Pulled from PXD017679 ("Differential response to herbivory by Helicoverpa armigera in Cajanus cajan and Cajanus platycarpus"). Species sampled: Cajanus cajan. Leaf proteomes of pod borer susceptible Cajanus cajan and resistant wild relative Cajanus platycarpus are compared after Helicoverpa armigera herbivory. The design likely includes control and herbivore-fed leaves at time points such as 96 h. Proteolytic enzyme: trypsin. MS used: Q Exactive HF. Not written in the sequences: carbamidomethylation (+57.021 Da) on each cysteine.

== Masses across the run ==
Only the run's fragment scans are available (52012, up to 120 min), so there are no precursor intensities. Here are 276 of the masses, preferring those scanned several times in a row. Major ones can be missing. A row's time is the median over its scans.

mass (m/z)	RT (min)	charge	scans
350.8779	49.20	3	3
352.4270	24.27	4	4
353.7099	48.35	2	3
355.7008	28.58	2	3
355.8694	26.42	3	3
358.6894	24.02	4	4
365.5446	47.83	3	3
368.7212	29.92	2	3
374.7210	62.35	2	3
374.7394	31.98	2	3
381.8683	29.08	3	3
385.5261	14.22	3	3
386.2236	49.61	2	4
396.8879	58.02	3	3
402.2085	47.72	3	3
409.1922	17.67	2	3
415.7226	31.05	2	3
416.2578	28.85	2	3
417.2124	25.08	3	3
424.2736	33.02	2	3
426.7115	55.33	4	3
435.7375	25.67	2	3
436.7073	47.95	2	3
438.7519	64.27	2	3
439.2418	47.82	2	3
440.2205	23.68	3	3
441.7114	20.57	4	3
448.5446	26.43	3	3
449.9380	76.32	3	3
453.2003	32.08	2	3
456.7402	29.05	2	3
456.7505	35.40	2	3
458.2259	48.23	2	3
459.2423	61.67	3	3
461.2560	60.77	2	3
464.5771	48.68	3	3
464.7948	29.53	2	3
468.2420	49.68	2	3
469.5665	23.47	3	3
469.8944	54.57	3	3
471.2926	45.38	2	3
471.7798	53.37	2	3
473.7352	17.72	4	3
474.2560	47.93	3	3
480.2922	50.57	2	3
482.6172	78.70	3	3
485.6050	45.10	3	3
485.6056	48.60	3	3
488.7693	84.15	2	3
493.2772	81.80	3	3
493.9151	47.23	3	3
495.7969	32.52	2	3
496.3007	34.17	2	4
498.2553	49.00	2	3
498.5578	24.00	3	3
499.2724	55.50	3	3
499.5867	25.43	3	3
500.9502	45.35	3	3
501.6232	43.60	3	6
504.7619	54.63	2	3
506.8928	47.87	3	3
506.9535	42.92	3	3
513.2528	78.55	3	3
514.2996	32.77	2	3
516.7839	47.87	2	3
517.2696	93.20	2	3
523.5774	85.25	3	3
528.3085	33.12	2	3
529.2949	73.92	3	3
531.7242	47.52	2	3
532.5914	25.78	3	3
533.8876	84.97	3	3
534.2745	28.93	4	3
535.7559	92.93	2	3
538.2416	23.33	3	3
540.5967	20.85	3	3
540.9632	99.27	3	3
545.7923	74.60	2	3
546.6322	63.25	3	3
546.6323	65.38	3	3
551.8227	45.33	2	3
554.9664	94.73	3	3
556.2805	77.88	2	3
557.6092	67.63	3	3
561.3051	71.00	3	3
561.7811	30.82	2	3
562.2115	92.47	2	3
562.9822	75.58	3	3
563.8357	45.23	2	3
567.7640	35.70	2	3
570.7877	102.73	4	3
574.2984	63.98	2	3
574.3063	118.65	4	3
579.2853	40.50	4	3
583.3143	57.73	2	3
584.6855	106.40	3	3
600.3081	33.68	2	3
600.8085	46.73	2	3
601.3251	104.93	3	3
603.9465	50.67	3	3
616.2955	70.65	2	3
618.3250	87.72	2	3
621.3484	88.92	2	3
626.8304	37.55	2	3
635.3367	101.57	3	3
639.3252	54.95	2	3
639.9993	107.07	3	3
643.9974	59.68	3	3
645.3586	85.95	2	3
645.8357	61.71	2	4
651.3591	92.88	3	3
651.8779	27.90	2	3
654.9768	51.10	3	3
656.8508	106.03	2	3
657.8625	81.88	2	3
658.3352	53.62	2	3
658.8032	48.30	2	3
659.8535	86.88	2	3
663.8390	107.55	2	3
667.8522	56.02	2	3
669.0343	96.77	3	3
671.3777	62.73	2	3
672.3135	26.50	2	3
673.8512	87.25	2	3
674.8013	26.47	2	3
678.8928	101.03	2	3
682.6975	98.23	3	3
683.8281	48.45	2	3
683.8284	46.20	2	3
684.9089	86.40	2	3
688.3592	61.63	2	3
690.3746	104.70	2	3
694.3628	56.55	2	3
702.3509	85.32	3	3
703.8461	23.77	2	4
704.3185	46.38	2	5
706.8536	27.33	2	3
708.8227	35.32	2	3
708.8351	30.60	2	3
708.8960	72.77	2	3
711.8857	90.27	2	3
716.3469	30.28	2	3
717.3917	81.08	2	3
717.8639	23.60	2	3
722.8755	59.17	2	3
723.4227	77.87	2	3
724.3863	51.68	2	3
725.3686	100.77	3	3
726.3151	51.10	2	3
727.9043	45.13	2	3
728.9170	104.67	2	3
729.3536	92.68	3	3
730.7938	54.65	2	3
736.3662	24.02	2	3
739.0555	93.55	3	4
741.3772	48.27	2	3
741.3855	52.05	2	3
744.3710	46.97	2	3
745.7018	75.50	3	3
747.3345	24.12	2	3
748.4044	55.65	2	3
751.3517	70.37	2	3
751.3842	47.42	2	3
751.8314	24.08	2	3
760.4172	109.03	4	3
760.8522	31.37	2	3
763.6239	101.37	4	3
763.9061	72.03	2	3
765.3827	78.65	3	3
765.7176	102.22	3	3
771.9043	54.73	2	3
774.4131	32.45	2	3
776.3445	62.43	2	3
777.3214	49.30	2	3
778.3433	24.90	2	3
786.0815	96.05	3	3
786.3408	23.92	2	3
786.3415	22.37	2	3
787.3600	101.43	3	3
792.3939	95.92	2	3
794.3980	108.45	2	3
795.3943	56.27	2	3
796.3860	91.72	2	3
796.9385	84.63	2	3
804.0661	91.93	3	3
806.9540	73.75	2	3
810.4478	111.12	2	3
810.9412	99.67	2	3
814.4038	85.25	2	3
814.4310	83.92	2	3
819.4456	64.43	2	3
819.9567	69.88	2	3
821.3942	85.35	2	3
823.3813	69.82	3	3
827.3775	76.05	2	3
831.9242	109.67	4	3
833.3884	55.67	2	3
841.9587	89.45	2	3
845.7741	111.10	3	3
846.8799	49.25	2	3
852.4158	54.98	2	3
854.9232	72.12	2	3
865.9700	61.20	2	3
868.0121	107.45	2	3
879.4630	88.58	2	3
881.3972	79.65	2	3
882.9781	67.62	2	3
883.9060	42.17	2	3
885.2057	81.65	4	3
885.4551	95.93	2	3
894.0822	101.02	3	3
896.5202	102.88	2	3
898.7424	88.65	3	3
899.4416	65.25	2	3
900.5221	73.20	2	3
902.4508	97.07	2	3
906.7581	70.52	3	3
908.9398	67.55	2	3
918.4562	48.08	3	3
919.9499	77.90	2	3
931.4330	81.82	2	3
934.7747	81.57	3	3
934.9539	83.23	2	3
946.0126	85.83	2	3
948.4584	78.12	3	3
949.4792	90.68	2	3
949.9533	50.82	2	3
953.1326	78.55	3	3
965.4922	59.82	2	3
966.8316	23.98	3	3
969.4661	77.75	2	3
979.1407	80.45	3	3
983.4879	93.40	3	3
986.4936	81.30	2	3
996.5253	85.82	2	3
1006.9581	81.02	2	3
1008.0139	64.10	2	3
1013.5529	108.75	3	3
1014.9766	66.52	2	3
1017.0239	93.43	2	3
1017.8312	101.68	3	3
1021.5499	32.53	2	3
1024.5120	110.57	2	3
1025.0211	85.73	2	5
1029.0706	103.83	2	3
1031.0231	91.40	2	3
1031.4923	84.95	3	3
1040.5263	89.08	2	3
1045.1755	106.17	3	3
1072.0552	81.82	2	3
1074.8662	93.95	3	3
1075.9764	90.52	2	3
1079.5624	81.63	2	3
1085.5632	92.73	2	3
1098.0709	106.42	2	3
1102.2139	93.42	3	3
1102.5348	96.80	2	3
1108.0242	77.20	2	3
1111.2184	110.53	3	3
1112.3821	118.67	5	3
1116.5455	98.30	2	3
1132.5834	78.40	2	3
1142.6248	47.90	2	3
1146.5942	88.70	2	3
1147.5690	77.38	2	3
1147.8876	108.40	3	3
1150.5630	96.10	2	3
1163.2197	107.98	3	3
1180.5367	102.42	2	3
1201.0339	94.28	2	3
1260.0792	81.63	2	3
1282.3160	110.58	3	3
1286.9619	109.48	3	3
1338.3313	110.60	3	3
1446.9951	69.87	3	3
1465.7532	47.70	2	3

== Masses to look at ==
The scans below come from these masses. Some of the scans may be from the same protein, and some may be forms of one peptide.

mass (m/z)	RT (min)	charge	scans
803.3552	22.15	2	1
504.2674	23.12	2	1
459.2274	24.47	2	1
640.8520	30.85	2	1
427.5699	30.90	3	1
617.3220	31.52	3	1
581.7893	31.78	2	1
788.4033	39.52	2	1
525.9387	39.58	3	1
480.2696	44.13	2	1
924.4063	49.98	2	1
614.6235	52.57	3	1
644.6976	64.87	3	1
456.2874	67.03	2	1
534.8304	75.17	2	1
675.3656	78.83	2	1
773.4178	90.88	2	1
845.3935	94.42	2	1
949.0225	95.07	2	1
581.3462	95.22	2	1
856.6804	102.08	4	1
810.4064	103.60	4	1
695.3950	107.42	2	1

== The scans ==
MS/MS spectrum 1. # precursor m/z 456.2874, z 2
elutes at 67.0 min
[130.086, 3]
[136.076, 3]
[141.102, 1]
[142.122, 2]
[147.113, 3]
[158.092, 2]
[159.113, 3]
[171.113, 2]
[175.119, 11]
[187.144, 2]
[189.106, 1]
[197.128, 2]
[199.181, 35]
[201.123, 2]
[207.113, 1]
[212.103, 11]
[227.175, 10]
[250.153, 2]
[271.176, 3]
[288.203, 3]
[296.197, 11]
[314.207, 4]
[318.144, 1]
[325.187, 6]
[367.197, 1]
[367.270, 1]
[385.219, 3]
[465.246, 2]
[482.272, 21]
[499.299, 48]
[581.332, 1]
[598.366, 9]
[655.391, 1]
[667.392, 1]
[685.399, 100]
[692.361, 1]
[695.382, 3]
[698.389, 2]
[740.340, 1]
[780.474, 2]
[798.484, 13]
Best match: LLSVPNIR
Confidence: firm, 99%
Not ruled out: none close
From: cysteine desulfurase (KK1_037605, A0A151REY6)
Fragment assignments: 175.12 y1, 288.20 y2, 499.30 y4, 250.15 y4++, 598.37 y5, 685.40 y6, 798.48 y7, 227.18 b2, 314.21 b3, 158.09 y1-NH3, 271.18 y2-NH3, 385.22 y3-NH3, 482.27 y4-NH3, 667.39 y6-H2O, 780.47 y7-H2O, 296.20 b3-H2O, 199.18 a2, 197.13 internal VP, 201.12 internal LS, 212.10 internal PN, 325.19 internal PNI

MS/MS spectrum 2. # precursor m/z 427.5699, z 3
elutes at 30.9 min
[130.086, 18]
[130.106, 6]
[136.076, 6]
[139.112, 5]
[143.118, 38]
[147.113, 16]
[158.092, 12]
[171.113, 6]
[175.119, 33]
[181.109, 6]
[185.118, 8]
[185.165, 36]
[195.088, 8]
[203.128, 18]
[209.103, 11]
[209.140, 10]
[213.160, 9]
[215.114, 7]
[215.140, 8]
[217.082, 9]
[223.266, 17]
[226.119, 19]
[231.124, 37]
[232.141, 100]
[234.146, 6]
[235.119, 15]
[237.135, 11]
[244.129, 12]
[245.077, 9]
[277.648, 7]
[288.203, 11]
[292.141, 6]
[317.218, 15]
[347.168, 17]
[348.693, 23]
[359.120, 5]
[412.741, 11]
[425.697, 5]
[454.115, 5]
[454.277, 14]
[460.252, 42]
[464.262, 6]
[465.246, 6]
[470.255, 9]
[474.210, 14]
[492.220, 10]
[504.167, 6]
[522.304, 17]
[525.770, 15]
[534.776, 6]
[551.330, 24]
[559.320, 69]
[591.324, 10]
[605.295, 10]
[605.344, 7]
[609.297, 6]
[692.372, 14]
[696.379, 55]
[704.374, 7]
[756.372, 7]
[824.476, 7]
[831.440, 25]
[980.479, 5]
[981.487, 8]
Best match: VLEDKHVIDGR
Confidence: firm, 99%
Not ruled out: none close
From: RNA-binding protein Musashi isogeny 2 (KK1_023189, A0A151T148)
Fragment assignments: 175.12 y1, 232.14 y2, 347.17 y3, 460.25 y4, 559.32 y5, 696.38 y6, 348.69 y6++, 824.48 y7, 412.74 y7++, 470.26 y8++, 534.78 y9++, 591.32 y10++, 213.16 b2, 158.09 y1-NH3, 215.11 y2-NH3, 525.77 y9-H2O++, 704.37 b6-H2O, 185.17 a2, 209.14 internal HV-CO, 217.08 internal ED-CO, 237.14 internal HV, 244.13 internal DK, 245.08 internal ED, 465.25 internal HVID

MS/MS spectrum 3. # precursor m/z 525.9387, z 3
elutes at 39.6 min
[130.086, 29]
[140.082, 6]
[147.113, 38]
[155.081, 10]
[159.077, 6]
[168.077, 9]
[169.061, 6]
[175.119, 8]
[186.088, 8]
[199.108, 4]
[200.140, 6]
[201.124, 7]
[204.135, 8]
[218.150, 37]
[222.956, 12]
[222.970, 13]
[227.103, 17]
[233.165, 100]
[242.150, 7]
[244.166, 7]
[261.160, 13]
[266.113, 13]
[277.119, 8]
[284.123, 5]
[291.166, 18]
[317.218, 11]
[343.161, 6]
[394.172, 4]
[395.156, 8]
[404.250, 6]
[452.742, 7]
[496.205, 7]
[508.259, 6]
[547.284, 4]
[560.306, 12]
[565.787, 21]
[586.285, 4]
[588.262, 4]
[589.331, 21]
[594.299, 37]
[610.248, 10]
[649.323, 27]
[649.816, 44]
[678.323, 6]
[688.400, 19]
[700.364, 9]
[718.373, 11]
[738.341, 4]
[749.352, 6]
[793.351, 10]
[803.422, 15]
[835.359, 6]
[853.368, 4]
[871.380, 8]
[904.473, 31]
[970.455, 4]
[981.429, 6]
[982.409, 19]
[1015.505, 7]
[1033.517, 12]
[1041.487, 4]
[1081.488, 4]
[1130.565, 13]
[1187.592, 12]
Best match: FLQGPETDKNEVAK
Confidence: firm, 99%
Not ruled out: none close
From: non-specific serine/threonine protein kinase (KK1_042697, A0A151R110)
Fragment assignments: 147.11 y1, 218.15 y2, 317.22 y3, 560.31 y5, 688.40 y6, 803.42 y7, 904.47 y8, 452.74 y8++, 1033.52 y9, 1187.59 y11, 594.30 y11++, 261.16 b2, 130.09 y1-NH3, 200.14 y2-H2O, 201.12 y2-NH3, 1015.51 y9-H2O, 508.26 y9-H2O++, 649.32 y12-H2O++, 649.82 y12-NH3++, 871.38 b8-NH3, 233.17 a2, 155.08 internal GP, 186.09 internal QG, 199.11 internal PE-CO, 227.10 internal PE, 242.15 internal LQ, 266.11 internal GPE-H2O, 284.12 internal GPE, 343.16 internal NEV
Likely interfering peptide: EGFEGQISGK, charge 2, m/z 526.26; its peaks: 204.14 y2, 291.17 y3, 404.25 y4, 589.33 y6, 718.37 y7

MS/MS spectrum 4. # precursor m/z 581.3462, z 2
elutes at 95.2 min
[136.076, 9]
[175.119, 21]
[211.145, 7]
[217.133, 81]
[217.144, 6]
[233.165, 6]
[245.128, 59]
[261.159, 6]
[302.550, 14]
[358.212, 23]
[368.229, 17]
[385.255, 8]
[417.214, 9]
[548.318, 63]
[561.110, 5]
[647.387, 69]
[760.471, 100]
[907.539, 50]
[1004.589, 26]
Best match: GVPFLVYPIR via the M+1 peak
Confidence: firm, 99%
Not ruled out: none close
From: Cytokinin-O-glucosyltransferase 3 (KK1_012769, A0A151THH8)
Fragment assignments: 175.12 y1, 385.26 y3, 548.32 y4, 647.39 y5, 760.47 y6, 907.54 y7, 1004.59 y8, 368.23 y3-NH3, 211.15 internal PI, 217.13 internal PF-CO, 233.17 internal FL-CO, 245.13 internal PF, 261.16 internal FL, 358.21 internal PFL, 136.08 Imm-Y

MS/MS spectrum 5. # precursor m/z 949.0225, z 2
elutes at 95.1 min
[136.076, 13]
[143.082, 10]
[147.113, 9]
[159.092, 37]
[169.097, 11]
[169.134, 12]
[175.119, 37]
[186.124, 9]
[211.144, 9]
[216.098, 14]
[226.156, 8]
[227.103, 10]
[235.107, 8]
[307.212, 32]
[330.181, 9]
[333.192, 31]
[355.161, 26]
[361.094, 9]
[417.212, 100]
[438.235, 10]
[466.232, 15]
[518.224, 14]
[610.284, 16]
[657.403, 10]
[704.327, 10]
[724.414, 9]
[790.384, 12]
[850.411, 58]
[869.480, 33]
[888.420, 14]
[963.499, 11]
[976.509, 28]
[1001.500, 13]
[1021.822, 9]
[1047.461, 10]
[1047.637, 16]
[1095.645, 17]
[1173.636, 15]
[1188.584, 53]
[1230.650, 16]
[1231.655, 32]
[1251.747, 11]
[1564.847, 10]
Best match: KPVWGVGPLLPEQYWK
Confidence: good, 90%
Not ruled out: none close
From: Cytokinin-O-glucosyltransferase 3 (KK1_012769, A0A151THH8)
Fragment assignments: 147.11 y1, 333.19 y2, 850.41 y6, 963.50 y7, 1173.64 y9, 1230.65 y10, 226.16 b2, 724.41 b7, 1047.64 b10, 1564.85 b14, 307.21 b3-H2O, 355.16 internal PEQ, 518.22 internal PEQY, 136.08 Imm-Y, 159.09 Imm-W

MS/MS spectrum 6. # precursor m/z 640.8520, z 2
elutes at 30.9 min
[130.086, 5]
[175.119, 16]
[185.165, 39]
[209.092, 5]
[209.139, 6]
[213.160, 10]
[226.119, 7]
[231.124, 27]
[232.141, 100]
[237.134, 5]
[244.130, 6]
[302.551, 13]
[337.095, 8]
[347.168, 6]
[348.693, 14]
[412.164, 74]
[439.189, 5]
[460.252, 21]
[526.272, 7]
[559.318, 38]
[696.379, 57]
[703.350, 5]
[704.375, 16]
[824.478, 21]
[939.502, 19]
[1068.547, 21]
Same neutral mass as scan 2, at another charge and at about the same time. The peaks in common include scan 2's y1, y2, y3, y4, y5, y6, y6++ and y7.
Best match: VLEDKHVIDGR
Confidence: firm, 99%
Not ruled out: none close
From: RNA-binding protein Musashi isogeny 2 (KK1_023189, A0A151T148)
Fragment assignments: 175.12 y1, 232.14 y2, 347.17 y3, 460.25 y4, 559.32 y5, 696.38 y6, 348.69 y6++, 824.48 y7, 939.50 y8, 1068.55 y9, 213.16 b2, 704.38 b6-H2O, 185.17 a2, 209.14 internal HV-CO, 237.13 internal HV, 244.13 internal DK

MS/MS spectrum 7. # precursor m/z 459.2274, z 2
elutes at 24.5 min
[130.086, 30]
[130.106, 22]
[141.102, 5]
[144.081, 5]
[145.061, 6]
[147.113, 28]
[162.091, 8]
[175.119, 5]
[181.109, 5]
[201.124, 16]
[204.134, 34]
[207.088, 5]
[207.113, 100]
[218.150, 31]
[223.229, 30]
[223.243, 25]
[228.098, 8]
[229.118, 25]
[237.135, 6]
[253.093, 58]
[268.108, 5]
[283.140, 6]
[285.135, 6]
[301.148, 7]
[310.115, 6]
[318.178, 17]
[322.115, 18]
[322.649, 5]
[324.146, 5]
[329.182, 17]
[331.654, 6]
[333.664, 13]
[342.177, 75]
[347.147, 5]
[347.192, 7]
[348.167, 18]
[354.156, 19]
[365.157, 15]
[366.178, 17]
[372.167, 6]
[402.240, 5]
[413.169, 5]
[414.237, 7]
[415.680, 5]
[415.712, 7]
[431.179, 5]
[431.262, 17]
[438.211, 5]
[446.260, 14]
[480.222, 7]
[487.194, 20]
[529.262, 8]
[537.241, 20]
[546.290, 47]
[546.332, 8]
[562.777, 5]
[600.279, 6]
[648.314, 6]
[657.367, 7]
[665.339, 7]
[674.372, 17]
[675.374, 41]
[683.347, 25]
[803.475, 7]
Best match: SFHDLNGK
Confidence: firm, 99%
Not ruled out: none close
From: RNA-binding protein Musashi isogeny 2 (KK1_023189, A0A151T148)
Fragment assignments: 147.11 y1, 204.13 y2, 318.18 y3, 431.26 y4, 546.29 y5, 683.35 y6, 342.18 y6++, 415.71 y7++, 372.17 b3, 487.19 b4, 600.28 b5, 130.09 y1-NH3, 301.15 y3-NH3, 414.24 y4-NH3, 529.26 y5-NH3, 665.34 y6-H2O, 333.66 y6-NH3++, 354.16 b3-H2O, 207.11 a2, 201.12 internal DL-CO, 229.12 internal DL, 253.09 internal HD, 285.14 internal FH, 366.18 internal HDL, 480.22 internal HDLN

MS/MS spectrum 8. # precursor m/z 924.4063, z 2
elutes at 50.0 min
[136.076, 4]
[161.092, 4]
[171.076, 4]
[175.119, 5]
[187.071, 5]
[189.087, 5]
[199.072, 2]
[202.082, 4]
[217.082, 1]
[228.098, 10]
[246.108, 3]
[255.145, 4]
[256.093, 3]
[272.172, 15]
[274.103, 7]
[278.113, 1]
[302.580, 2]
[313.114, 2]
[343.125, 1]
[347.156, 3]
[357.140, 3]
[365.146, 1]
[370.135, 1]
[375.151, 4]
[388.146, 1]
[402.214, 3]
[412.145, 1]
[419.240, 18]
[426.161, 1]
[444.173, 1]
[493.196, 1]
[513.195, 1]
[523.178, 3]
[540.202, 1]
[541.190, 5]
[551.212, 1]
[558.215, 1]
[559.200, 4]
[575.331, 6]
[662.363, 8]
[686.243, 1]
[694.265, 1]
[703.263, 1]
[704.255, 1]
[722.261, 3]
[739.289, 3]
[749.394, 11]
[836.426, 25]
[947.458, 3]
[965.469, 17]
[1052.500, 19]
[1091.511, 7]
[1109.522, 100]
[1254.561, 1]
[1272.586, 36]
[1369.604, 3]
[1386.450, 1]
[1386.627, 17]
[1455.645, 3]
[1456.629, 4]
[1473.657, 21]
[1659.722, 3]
Best match: TSGESNYGSESSSGVFPR
Confidence: firm, 99%
Not ruled out: none close
From: non-specific serine/threonine protein kinase (KK1_042697, A0A151R110)
Fragment assignments: 175.12 y1, 272.17 y2, 419.24 y3, 575.33 y5, 662.36 y6, 749.39 y7, 836.43 y8, 965.47 y9, 1052.50 y10, 1109.52 y11, 1272.59 y12, 1386.63 y13, 1473.66 y14, 1659.72 y16, 189.09 b2, 246.11 b3, 375.15 b4, 739.29 b7, 255.15 y2-NH3, 402.21 y3-NH3, 947.46 y9-H2O, 1091.51 y11-H2O, 1369.60 y13-NH3, 1455.65 y14-H2O, 1456.63 y14-NH3, 171.08 b2-H2O, 228.10 b3-H2O, 357.14 b4-H2O, 444.17 b5-H2O, 558.22 b6-H2O, 559.20 b6-NH3, 722.26 b7-NH3, 161.09 a2, 347.16 a4, 187.07 internal GE, 199.07 internal ES-H2O, 202.08 internal SN, 217.08 internal ES, 256.09 internal SGE-H2O, 274.10 internal SGE, 278.11 internal NY, 365.15 internal SNY, 388.15 internal GESN, 136.08 Imm-Y

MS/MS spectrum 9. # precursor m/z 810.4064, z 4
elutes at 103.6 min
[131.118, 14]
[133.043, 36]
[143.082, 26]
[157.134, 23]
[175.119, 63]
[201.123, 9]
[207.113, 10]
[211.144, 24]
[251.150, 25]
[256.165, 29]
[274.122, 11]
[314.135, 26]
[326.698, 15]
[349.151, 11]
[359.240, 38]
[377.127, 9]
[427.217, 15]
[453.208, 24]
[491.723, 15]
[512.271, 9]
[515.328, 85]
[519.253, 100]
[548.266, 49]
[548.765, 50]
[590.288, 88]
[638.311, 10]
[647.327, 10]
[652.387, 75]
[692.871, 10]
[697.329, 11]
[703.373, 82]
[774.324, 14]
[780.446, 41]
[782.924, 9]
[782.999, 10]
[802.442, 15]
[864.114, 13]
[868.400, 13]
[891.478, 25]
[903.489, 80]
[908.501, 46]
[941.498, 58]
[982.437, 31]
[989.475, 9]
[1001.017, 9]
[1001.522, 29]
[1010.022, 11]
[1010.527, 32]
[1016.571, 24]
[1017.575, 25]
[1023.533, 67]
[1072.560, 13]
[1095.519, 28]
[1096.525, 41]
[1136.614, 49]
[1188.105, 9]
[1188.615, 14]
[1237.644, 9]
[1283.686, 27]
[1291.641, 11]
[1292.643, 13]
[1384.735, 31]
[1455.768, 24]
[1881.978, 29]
Best match: AALCSFNVENLHPTDLATFLDQQHGVAIR via the M+1 peak
Confidence: tentative, 50%
Not ruled out: AALCSFN[Deamidated]VENLHPTDLATFLDQQHGVAIR - speculative, 35%; AALCSFNVEN[Deamidated]LHPTDLATFLDQQHGVAIR - speculative, 10%
Deamidation and a 13C precursor both add about 1 Da.
From: cysteine desulfurase (KK1_037605, A0A151REY6)
Fragment assignments (top candidate): 175.12 y1, 359.24 y3, 515.33 y5, 652.39 y6, 326.70 y6++, 780.45 y7, 908.50 y8, 1023.53 y9, 512.27 y9++, 1136.61 y10, 1283.69 y11, 1384.74 y12, 692.87 y12++, 1455.77 y13, 1881.98 y17, 941.50 y17++, 1010.02 y18++, 1188.11 y21++, 1237.64 y22++, 143.08 b2, 256.17 b3, 891.48 y8-NH3, 1001.02 y18-H2O++, 251.15 internal LH, 274.12 internal LC, 314.14 internal PTD, 349.15 internal SFN, 427.22 internal PTDL, 133.04 Imm-C(cam), 1001.52 y18-H2O++ isotope, 1010.53 y18++ isotope, 1188.62 y21++ isotope

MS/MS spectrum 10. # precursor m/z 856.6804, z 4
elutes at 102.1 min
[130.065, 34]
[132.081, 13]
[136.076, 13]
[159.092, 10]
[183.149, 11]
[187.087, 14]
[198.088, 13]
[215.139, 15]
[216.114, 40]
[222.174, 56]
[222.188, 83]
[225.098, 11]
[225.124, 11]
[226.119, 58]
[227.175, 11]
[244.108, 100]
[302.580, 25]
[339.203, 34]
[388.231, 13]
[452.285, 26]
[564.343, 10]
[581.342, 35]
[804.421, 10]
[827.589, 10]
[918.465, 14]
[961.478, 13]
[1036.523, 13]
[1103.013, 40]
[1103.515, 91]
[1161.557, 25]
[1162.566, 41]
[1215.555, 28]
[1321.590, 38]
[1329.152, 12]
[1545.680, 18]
Best match: GWAPQLLILSHPSTGGFLSHCGWNSTVEGVGR via the M+3 peak
Confidence: good, 90%
Not ruled out: none close
From: Cytokinin-O-glucosyltransferase 3 (KK1_012769, A0A151THH8)
Fragment assignments: 388.23 y4, 804.42 y8, 918.47 y9, 1161.56 y11, 1321.59 y12, 1545.68 y14, 1103.01 y21++, 244.11 b2, 216.11 a2, 339.20 internal PQL, 452.29 internal PQLL, 159.09 Imm-W, 1103.52 y21++ isotope, 1162.57 y11 isotope

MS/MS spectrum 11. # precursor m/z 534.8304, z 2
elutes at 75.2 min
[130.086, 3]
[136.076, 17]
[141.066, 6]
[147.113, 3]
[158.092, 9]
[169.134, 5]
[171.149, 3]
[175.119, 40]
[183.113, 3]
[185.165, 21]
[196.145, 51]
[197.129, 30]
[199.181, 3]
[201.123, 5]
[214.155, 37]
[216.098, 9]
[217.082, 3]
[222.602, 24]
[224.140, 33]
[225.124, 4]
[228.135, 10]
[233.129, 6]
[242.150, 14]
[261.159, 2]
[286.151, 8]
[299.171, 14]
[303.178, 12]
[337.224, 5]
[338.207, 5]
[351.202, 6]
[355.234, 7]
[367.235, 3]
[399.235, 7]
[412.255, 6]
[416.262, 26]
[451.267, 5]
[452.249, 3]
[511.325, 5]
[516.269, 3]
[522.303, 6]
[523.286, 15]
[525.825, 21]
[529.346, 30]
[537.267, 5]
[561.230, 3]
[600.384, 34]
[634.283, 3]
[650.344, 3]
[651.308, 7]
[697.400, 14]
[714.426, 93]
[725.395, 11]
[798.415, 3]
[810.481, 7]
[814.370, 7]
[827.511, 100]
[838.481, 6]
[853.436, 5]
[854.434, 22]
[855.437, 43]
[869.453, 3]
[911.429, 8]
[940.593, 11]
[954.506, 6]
Best match: QLINALLQR
Confidence: firm, 99%
Not ruled out: none close
From: non-specific serine/threonine protein kinase (KK1_042697, A0A151R110)
Fragment assignments: 175.12 y1, 303.18 y2, 416.26 y3, 529.35 y4, 600.38 y5, 714.43 y6, 827.51 y7, 940.59 y8, 242.15 b2, 355.23 b3, 158.09 y1-NH3, 286.15 y2-NH3, 399.24 y3-NH3, 697.40 y6-NH3, 810.48 y7-NH3, 224.14 b2-H2O, 225.12 b2-NH3, 337.22 b3-H2O, 338.21 b3-NH3, 451.27 b4-H2O, 452.25 b4-NH3, 522.30 b5-H2O, 523.29 b5-NH3, 214.16 a2, 525.83 precursor-H2O++, 228.14 internal IN, 299.17 internal INA, 412.26 internal LINA

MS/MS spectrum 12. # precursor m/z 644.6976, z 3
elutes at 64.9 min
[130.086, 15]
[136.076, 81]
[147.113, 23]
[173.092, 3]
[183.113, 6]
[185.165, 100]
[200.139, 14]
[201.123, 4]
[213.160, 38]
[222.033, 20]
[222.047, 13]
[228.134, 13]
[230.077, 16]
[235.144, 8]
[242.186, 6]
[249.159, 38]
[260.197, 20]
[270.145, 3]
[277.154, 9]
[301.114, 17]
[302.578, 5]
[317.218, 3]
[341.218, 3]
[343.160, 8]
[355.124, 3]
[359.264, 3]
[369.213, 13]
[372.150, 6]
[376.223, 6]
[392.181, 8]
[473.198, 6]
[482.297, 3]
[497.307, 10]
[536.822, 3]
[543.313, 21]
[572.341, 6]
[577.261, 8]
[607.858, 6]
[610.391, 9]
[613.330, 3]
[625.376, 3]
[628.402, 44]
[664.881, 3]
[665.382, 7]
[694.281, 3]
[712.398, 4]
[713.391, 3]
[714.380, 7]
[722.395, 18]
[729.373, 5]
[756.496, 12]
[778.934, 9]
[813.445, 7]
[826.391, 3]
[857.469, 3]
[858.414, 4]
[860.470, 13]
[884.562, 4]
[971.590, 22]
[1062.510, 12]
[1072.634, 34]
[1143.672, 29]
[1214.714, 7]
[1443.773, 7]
Best match: LVYLDNAATSQKPTAVLK
Confidence: firm, 99%
Not ruled out: none close
From: cysteine desulfurase (KK1_037605, A0A151REY6)
Fragment assignments: 147.11 y1, 260.20 y2, 359.26 y3, 628.40 y6, 756.50 y7, 884.56 y8, 971.59 y9, 1072.63 y10, 536.82 y10++, 1143.67 y11, 572.34 y11++, 1214.71 y12, 607.86 y12++, 664.88 y13++, 1443.77 y14, 722.40 y14++, 778.93 y15++, 860.47 y16++, 213.16 b2, 376.22 b3, 130.09 y1-NH3, 242.19 y2-H2O, 610.39 y6-H2O, 713.39 y14-H2O++, 185.17 a2, 173.09 internal AT, 230.08 internal DN, 249.16 internal YL-CO, 270.15 internal PTA, 277.15 internal YL, 301.11 internal DNA, 343.16 internal LDN, 369.21 internal PTAV, 372.15 internal DNAA, 392.18 internal YLD, 482.30 internal PTAVL, 136.08 Imm-Y

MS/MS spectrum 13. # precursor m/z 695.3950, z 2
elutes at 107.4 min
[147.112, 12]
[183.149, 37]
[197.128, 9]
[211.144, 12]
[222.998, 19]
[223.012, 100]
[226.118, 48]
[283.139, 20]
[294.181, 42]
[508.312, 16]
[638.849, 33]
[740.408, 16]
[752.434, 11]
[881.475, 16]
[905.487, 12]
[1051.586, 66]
Best match: LPQGIEMLTIFK
Confidence: firm, 99%
Not ruled out: none close
From: YTH domain-containing family protein (KK1_000012, A0A151SGF5)
Fragment assignments: 147.11 y1, 294.18 y2, 508.31 y4, 752.43 y6, 881.48 y7, 1051.59 y9, 638.85 y11++, 211.14 b2, 183.15 a2, 226.12 internal PQ, 283.14 internal PQG

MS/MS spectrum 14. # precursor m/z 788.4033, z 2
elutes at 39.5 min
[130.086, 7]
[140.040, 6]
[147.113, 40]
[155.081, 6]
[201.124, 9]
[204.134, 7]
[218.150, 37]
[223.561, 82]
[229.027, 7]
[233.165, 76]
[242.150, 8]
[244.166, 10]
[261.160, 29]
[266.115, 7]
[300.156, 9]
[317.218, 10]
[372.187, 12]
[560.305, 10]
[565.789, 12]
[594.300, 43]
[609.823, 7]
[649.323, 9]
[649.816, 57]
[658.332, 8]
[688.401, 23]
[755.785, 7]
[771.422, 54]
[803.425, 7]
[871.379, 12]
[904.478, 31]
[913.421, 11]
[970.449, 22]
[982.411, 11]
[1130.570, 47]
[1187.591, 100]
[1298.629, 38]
Same neutral mass as scan 3, in a different charge state and at about the same time. Shared peaks include scan 3's y2, y3, y5, y6, y7, y8, y11 and y11++.
Best match: FLQGPETDKNEVAK
Confidence: firm, 99%
Not ruled out: none close
From: non-specific serine/threonine protein kinase (KK1_042697, A0A151R110)
Fragment assignments: 147.11 y1, 218.15 y2, 317.22 y3, 560.31 y5, 688.40 y6, 803.43 y7, 904.48 y8, 565.79 y10++, 1187.59 y11, 594.30 y11++, 658.33 y12++, 261.16 b2, 130.09 y1-NH3, 201.12 y2-NH3, 1298.63 y12-NH3, 649.32 y12-H2O++, 649.82 y12-NH3++, 871.38 b8-NH3, 233.17 a2, 155.08 internal GP, 242.15 internal LQ, 300.16 internal EVA, 372.19 internal KNE

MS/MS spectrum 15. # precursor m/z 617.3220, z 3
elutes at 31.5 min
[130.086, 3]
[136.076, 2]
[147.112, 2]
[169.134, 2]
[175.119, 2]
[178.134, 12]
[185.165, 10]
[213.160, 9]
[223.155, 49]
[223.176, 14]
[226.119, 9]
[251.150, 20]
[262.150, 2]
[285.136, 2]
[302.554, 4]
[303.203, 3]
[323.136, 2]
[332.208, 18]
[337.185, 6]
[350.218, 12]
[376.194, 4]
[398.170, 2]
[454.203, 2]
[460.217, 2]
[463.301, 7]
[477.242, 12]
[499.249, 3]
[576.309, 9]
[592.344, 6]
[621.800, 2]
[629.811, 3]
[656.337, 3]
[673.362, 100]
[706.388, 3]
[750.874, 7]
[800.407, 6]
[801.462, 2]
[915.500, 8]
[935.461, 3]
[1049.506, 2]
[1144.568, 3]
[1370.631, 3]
Best match: HIVLENNDNKPVTNSR
Confidence: firm, 99%
Not ruled out: none close
From: YTH domain-containing family protein (KK1_000012, A0A151SGF5)
Fragment assignments: 175.12 y1, 262.15 y2, 376.19 y3, 477.24 y4, 576.31 y5, 673.36 y6, 337.19 y6++, 801.46 y7, 915.50 y8, 1144.57 y10, 629.81 y11++, 750.87 y13++, 800.41 y14++, 251.15 b2, 350.22 b3, 463.30 b4, 592.34 b5, 706.39 b6, 935.46 b8, 1049.51 b9, 460.22 y4-NH3, 656.34 y6-NH3, 1370.63 y12-NH3, 332.21 b3-H2O, 223.16 a2, 185.17 internal IV-CO, 213.16 internal IV, 499.25 internal PVTNS

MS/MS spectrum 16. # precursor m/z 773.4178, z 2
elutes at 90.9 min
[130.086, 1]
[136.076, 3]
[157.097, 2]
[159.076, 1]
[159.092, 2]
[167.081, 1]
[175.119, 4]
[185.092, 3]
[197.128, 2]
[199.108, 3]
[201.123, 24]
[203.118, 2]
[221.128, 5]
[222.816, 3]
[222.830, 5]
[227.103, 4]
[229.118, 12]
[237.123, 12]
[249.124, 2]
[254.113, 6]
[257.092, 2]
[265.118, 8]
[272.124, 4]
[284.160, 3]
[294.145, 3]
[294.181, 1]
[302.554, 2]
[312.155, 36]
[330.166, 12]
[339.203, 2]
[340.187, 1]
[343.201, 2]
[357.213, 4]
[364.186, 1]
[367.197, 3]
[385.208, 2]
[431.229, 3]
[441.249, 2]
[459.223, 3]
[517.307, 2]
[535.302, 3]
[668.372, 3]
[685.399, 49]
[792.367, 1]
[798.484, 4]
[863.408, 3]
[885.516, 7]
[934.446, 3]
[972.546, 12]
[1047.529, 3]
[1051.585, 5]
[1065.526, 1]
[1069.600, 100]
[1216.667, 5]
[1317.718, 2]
Best match: DLTFPSSIPASLAAR
Confidence: firm, 99%
Not ruled out: none close
From: non-specific serine/threonine protein kinase (KK1_042697, A0A151R110)
Fragment assignments: 175.12 y1, 517.31 y5, 685.40 y7, 343.20 y7++, 798.48 y8, 885.52 y9, 972.55 y10, 1069.60 y11, 535.30 y11++, 1216.67 y12, 1317.72 y13, 229.12 b2, 330.17 b3, 668.37 y7-NH3, 1051.59 y11-H2O, 312.16 b3-H2O, 459.22 b4-H2O, 201.12 a2, 157.10 internal PS-CO, 159.08 internal AS, 167.08 internal PS-H2O, 185.09 internal PS, 221.13 internal TF-CO, 249.12 internal TF, 254.11 internal PSS-H2O, 272.12 internal PSS, 385.21 internal PSSI
Likely interfering peptide: WSPELAAACEVWK, charge 2, m/z 773.87; its peaks: 792.37 y6, 863.41 y7, 934.45 y8, 1047.53 y9

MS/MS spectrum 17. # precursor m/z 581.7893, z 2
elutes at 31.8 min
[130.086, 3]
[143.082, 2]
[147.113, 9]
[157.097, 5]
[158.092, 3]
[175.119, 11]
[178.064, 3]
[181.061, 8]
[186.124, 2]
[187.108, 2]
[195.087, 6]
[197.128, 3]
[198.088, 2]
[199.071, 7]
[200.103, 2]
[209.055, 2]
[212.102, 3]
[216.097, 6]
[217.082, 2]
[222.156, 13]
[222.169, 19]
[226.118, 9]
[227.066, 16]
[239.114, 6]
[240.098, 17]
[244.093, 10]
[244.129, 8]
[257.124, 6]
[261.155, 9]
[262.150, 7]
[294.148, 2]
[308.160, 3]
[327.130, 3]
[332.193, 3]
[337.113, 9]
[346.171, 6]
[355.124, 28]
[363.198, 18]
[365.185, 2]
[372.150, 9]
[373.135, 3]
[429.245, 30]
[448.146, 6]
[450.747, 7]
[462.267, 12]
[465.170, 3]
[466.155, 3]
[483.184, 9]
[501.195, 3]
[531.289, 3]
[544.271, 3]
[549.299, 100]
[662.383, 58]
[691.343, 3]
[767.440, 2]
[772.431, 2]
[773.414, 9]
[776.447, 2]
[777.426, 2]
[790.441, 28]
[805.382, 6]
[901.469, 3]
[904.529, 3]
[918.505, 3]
Best match: EDQQISVTSR
Confidence: firm, 99%
Not ruled out: none close
From: RNA-binding protein Musashi isogeny 2 (KK1_023189, A0A151T148)
Fragment assignments: 175.12 y1, 262.15 y2, 363.20 y3, 462.27 y4, 549.30 y5, 662.38 y6, 790.44 y7, 918.51 y8, 373.14 b3, 501.20 b4, 158.09 y1-NH3, 346.17 y3-NH3, 531.29 y5-H2O, 772.43 y7-H2O, 773.41 y7-NH3, 901.47 y8-NH3, 450.75 y8-H2O++, 227.07 b2-H2O, 355.12 b3-H2O, 483.18 b4-H2O, 217.08 a2, 187.11 internal SV, 216.10 internal DQ-CO, 244.09 internal DQ, 257.12 internal QQ, 372.15 internal DQQ

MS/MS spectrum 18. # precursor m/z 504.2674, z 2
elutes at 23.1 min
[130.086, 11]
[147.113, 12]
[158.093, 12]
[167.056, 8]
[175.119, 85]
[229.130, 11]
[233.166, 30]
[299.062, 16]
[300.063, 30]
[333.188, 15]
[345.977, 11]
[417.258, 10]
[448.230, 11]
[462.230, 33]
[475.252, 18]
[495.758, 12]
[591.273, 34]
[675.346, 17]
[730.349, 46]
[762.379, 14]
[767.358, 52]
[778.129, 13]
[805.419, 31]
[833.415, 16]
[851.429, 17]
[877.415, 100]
Best match: IFREESAR
Confidence: firm, 99%
Not ruled out: none close
From: non-specific serine/threonine protein kinase (KK1_042697, A0A151R110)
Fragment assignments: 175.12 y1, 333.19 y3, 462.23 y4, 591.27 y5, 417.26 b3, 675.35 b5, 762.38 b6, 833.42 b7, 158.09 y1-NH3, 229.13 y2-NH3, 730.35 y6-NH3, 877.42 y7-NH3, 233.17 a2, 805.42 a7, 495.76 precursor-NH3++

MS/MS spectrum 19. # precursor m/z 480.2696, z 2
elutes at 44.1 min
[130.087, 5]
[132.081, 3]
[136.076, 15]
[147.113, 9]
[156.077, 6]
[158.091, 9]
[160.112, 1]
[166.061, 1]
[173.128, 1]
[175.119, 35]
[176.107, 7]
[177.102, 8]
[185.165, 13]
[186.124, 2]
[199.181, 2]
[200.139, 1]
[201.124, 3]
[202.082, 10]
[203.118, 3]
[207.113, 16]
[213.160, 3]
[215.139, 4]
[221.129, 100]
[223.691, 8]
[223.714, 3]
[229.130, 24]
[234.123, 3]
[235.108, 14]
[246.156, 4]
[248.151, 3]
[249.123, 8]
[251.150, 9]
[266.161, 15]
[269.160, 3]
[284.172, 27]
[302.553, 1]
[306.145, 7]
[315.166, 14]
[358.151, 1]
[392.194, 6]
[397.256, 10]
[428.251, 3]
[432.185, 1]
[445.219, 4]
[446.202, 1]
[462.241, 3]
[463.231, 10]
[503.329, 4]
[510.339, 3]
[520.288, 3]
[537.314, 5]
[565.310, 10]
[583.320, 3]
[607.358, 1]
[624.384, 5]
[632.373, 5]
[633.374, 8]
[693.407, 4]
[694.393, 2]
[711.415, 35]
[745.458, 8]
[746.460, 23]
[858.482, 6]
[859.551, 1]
Best match: TFSNILHK
Confidence: firm, 99%
Not ruled out: none close
From: non-specific serine/threonine protein kinase (KK1_042697, A0A151R110)
Fragment assignments: 147.11 y1, 284.17 y2, 397.26 y3, 510.34 y4, 624.38 y5, 711.42 y6, 858.48 y7, 249.12 b2, 130.09 y1-NH3, 266.16 y2-H2O, 607.36 y5-NH3, 693.41 y6-H2O, 694.39 y6-NH3, 432.19 b4-H2O, 221.13 a2, 315.17 internal SNI, 428.25 internal SNIL

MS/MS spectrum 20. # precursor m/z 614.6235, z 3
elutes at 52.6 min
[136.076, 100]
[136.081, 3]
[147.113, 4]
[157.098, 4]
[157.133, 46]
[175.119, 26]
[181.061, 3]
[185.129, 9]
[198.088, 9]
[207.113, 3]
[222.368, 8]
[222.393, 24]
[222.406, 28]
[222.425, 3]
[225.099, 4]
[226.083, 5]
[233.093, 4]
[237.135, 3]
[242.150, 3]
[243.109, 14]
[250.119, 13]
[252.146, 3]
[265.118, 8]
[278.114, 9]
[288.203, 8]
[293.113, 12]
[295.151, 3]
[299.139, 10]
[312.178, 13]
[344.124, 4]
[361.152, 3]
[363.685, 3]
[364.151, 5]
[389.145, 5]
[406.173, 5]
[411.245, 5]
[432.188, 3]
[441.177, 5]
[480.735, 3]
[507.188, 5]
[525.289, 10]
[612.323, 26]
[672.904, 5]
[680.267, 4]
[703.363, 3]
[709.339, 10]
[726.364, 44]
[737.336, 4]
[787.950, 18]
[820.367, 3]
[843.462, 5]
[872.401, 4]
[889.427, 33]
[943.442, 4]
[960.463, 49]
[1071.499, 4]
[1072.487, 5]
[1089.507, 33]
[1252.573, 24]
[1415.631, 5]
Best match: ALQNYYEAYNSNVHR
Confidence: firm, 99%
Not ruled out: none close
From: cysteine desulfurase (KK1_037605, A0A151REY6)
Fragment assignments: 175.12 y1, 312.18 y2, 411.25 y3, 525.29 y4, 612.32 y5, 726.36 y6, 363.69 y6++, 889.43 y7, 960.46 y8, 480.74 y8++, 1089.51 y9, 1252.57 y10, 1415.63 y11, 185.13 b2, 295.15 y2-NH3, 709.34 y6-NH3, 872.40 y7-NH3, 943.44 y8-NH3, 1071.50 y9-H2O, 1072.49 y9-NH3, 820.37 y13-H2O++, 157.13 a2, 237.14 internal VH, 242.15 internal LQ, 243.11 internal QN, 250.12 internal NY-CO, 265.12 internal YE-CO, 278.11 internal NY, 293.11 internal YE, 364.15 internal YEA, 406.17 internal QNY, 441.18 internal NYY, 136.08 Imm-Y

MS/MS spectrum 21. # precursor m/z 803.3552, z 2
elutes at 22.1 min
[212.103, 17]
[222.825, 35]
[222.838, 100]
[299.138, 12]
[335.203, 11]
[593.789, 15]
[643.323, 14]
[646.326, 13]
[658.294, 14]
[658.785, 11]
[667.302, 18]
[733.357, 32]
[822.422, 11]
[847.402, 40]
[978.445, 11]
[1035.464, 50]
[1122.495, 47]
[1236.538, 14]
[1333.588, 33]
Best match: TGNPNSGMNSGSGGNVR
Confidence: firm, 99%
Not ruled out: none close
From: RNA-binding protein Musashi isogeny 2 (KK1_023189, A0A151T148)
Fragment assignments: 646.33 y7, 733.36 y8, 847.40 y9, 978.45 y10, 1035.46 y11, 1122.50 y12, 1236.54 y13, 1333.59 y14, 667.30 y14++, 658.29 y14-H2O++, 658.79 y14-NH3++, 212.10 internal NP

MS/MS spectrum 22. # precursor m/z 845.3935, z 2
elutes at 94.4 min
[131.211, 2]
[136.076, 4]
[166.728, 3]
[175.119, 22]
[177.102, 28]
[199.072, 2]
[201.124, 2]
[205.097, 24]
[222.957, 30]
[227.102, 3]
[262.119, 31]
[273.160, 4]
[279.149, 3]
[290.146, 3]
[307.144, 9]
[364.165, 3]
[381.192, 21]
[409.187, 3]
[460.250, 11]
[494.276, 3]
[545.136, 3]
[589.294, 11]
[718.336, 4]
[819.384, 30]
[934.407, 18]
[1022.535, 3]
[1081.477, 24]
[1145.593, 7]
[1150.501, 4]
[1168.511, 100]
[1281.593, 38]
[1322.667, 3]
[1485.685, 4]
Best match: GFGFISFDTEEAVDR
Confidence: firm, 99%
Not ruled out: none close
From: RNA-binding protein Musashi isogeny 2 (KK1_023189, A0A151T148)
Fragment assignments: 175.12 y1, 290.15 y2, 460.25 y4, 589.29 y5, 718.34 y6, 819.38 y7, 934.41 y8, 1081.48 y9, 1168.51 y10, 1281.59 y11, 1485.69 y13, 205.10 b2, 262.12 b3, 409.19 b4, 1150.50 y10-H2O, 177.10 a2, 381.19 a4, 201.12 internal IS

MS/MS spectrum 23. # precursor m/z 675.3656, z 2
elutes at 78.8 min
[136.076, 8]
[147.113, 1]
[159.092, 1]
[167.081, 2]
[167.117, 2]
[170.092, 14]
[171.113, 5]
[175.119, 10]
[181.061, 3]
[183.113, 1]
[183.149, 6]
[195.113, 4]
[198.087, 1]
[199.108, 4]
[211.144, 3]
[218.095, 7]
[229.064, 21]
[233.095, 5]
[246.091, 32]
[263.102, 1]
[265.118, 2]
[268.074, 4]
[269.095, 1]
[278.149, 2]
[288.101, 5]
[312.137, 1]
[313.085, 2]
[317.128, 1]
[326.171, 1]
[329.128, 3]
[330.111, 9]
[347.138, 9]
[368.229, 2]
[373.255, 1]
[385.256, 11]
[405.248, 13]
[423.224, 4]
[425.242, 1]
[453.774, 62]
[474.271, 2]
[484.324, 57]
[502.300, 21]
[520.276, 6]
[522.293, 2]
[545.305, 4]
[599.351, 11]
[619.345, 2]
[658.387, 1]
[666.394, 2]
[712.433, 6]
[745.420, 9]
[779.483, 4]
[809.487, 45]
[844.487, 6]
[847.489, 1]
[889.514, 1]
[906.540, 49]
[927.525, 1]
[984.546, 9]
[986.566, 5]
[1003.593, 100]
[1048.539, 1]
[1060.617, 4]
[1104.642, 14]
Best match: NMTPPPLDVPLR
Confidence: firm, 99%
Not ruled out: none close
From: non-specific serine/threonine protein kinase (KK1_042697, A0A151R110)
Fragment assignments: 175.12 y1, 385.26 y3, 484.32 y4, 599.35 y5, 712.43 y6, 809.49 y7, 405.25 y7++, 906.54 y8, 453.77 y8++, 1003.59 y9, 502.30 y9++, 1104.64 y10, 246.09 b2, 347.14 b3, 368.23 y3-NH3, 889.51 y8-NH3, 986.57 y9-NH3, 229.06 b2-NH3, 329.13 b3-H2O, 330.11 b3-NH3, 218.10 a2, 167.12 internal PP-CO, 171.11 internal TP-CO, 183.15 internal PL-CO, 195.11 internal PP, 199.11 internal TP, 211.14 internal PL, 233.10 internal MT, 326.17 internal PLD, 423.22 internal PPLD, 425.24 internal PLDV, 520.28 internal PPPLD, 522.29 internal PPLDV, 619.35 internal PPPLDV

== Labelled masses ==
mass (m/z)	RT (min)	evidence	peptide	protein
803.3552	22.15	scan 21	TGNPNSGMNSGSGGNVR	RNA-binding protein Musashi isogeny 2 (A0A151T148)
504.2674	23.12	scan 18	IFREESAR	non-specific serine/threonine protein kinase (A0A151R110)
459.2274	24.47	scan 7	SFHDLNGK	RNA-binding protein Musashi isogeny 2 (A0A151T148)
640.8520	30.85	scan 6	VLEDKHVIDGR	RNA-binding protein Musashi isogeny 2 (A0A151T148)
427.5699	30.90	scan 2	VLEDKHVIDGR	RNA-binding protein Musashi isogeny 2 (A0A151T148)
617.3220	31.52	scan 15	HIVLENNDNKPVTNSR	YTH domain-containing family protein (A0A151SGF5)
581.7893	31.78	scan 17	EDQQISVTSR	RNA-binding protein Musashi isogeny 2 (A0A151T148)
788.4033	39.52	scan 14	FLQGPETDKNEVAK	non-specific serine/threonine protein kinase (A0A151R110)
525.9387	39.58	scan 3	FLQGPETDKNEVAK	non-specific serine/threonine protein kinase (A0A151R110)
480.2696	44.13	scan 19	TFSNILHK	non-specific serine/threonine protein kinase (A0A151R110)
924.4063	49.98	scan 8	TSGESNYGSESSSGVFPR	non-specific serine/threonine protein kinase (A0A151R110)
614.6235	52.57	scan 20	ALQNYYEAYNSNVHR	cysteine desulfurase (A0A151REY6)
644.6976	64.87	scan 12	LVYLDNAATSQKPTAVLK	cysteine desulfurase (A0A151REY6)
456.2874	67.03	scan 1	LLSVPNIR	cysteine desulfurase (A0A151REY6)
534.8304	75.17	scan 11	QLINALLQR	non-specific serine/threonine protein kinase (A0A151R110)
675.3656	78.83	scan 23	NMTPPPLDVPLR	non-specific serine/threonine protein kinase (A0A151R110)
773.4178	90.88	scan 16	DLTFPSSIPASLAAR	non-specific serine/threonine protein kinase (A0A151R110)
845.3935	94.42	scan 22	GFGFISFDTEEAVDR	RNA-binding protein Musashi isogeny 2 (A0A151T148)
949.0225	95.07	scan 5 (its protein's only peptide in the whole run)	KPVWGVGPLLPEQYWK	Cytokinin-O-glucosyltransferase 3 (A0A151THH8) (rests on one peptide)
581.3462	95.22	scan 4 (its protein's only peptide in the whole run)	GVPFLVYPIR via the M+1 peak	Cytokinin-O-glucosyltransferase 3 (A0A151THH8) (rests on one peptide)
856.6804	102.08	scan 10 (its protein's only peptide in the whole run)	GWAPQLLILSHPSTGGFLSHCGWNSTVEGVGR via the M+3 peak	Cytokinin-O-glucosyltransferase 3 (A0A151THH8) (rests on one peptide)
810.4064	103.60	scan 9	AALCSFNVENLHPTDLATFLDQQHGVAIR via the M+1 peak (uncertain)	cysteine desulfurase (A0A151REY6)
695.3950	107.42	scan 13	LPQGIEMLTIFK	YTH domain-containing family protein (A0A151SGF5)

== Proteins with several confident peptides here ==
- Scans 1, 9, 12 and 20: 4 peptides of cysteine desulfurase (KK1_037605, A0A151REY6). These scans cover residues 81-113, 373-380 and 393-421 of its 471 residues.
- Scans 2, 6, 7, 17, 21 and 22: 5 peptides of RNA-binding protein Musashi isogeny 2 (KK1_023189, A0A151T148). These scans cover residues 63-73, 84-110, 154-168 and 173-180 of its 395 residues.
- Scans 3, 8, 11, 14, 16, 18, 19 and 23: 7 peptides of non-specific serine/threonine protein kinase (KK1_042697, A0A151R110). These scans cover residues 123-140, 193-206, 710-717, 848-879 and 910-921 of its 949 residues.
- Scans 4, 5 and 10: 3 peptides of Cytokinin-O-glucosyltransferase 3 (KK1_012769, A0A151THH8). These scans cover residues 75-90 and 198-239 of its 320 residues.
- Scans 13 and 15: 2 peptides of YTH domain-containing family protein (KK1_000012, A0A151SGF5). These scans cover residues 450-465 and 472-483 of its 592 residues.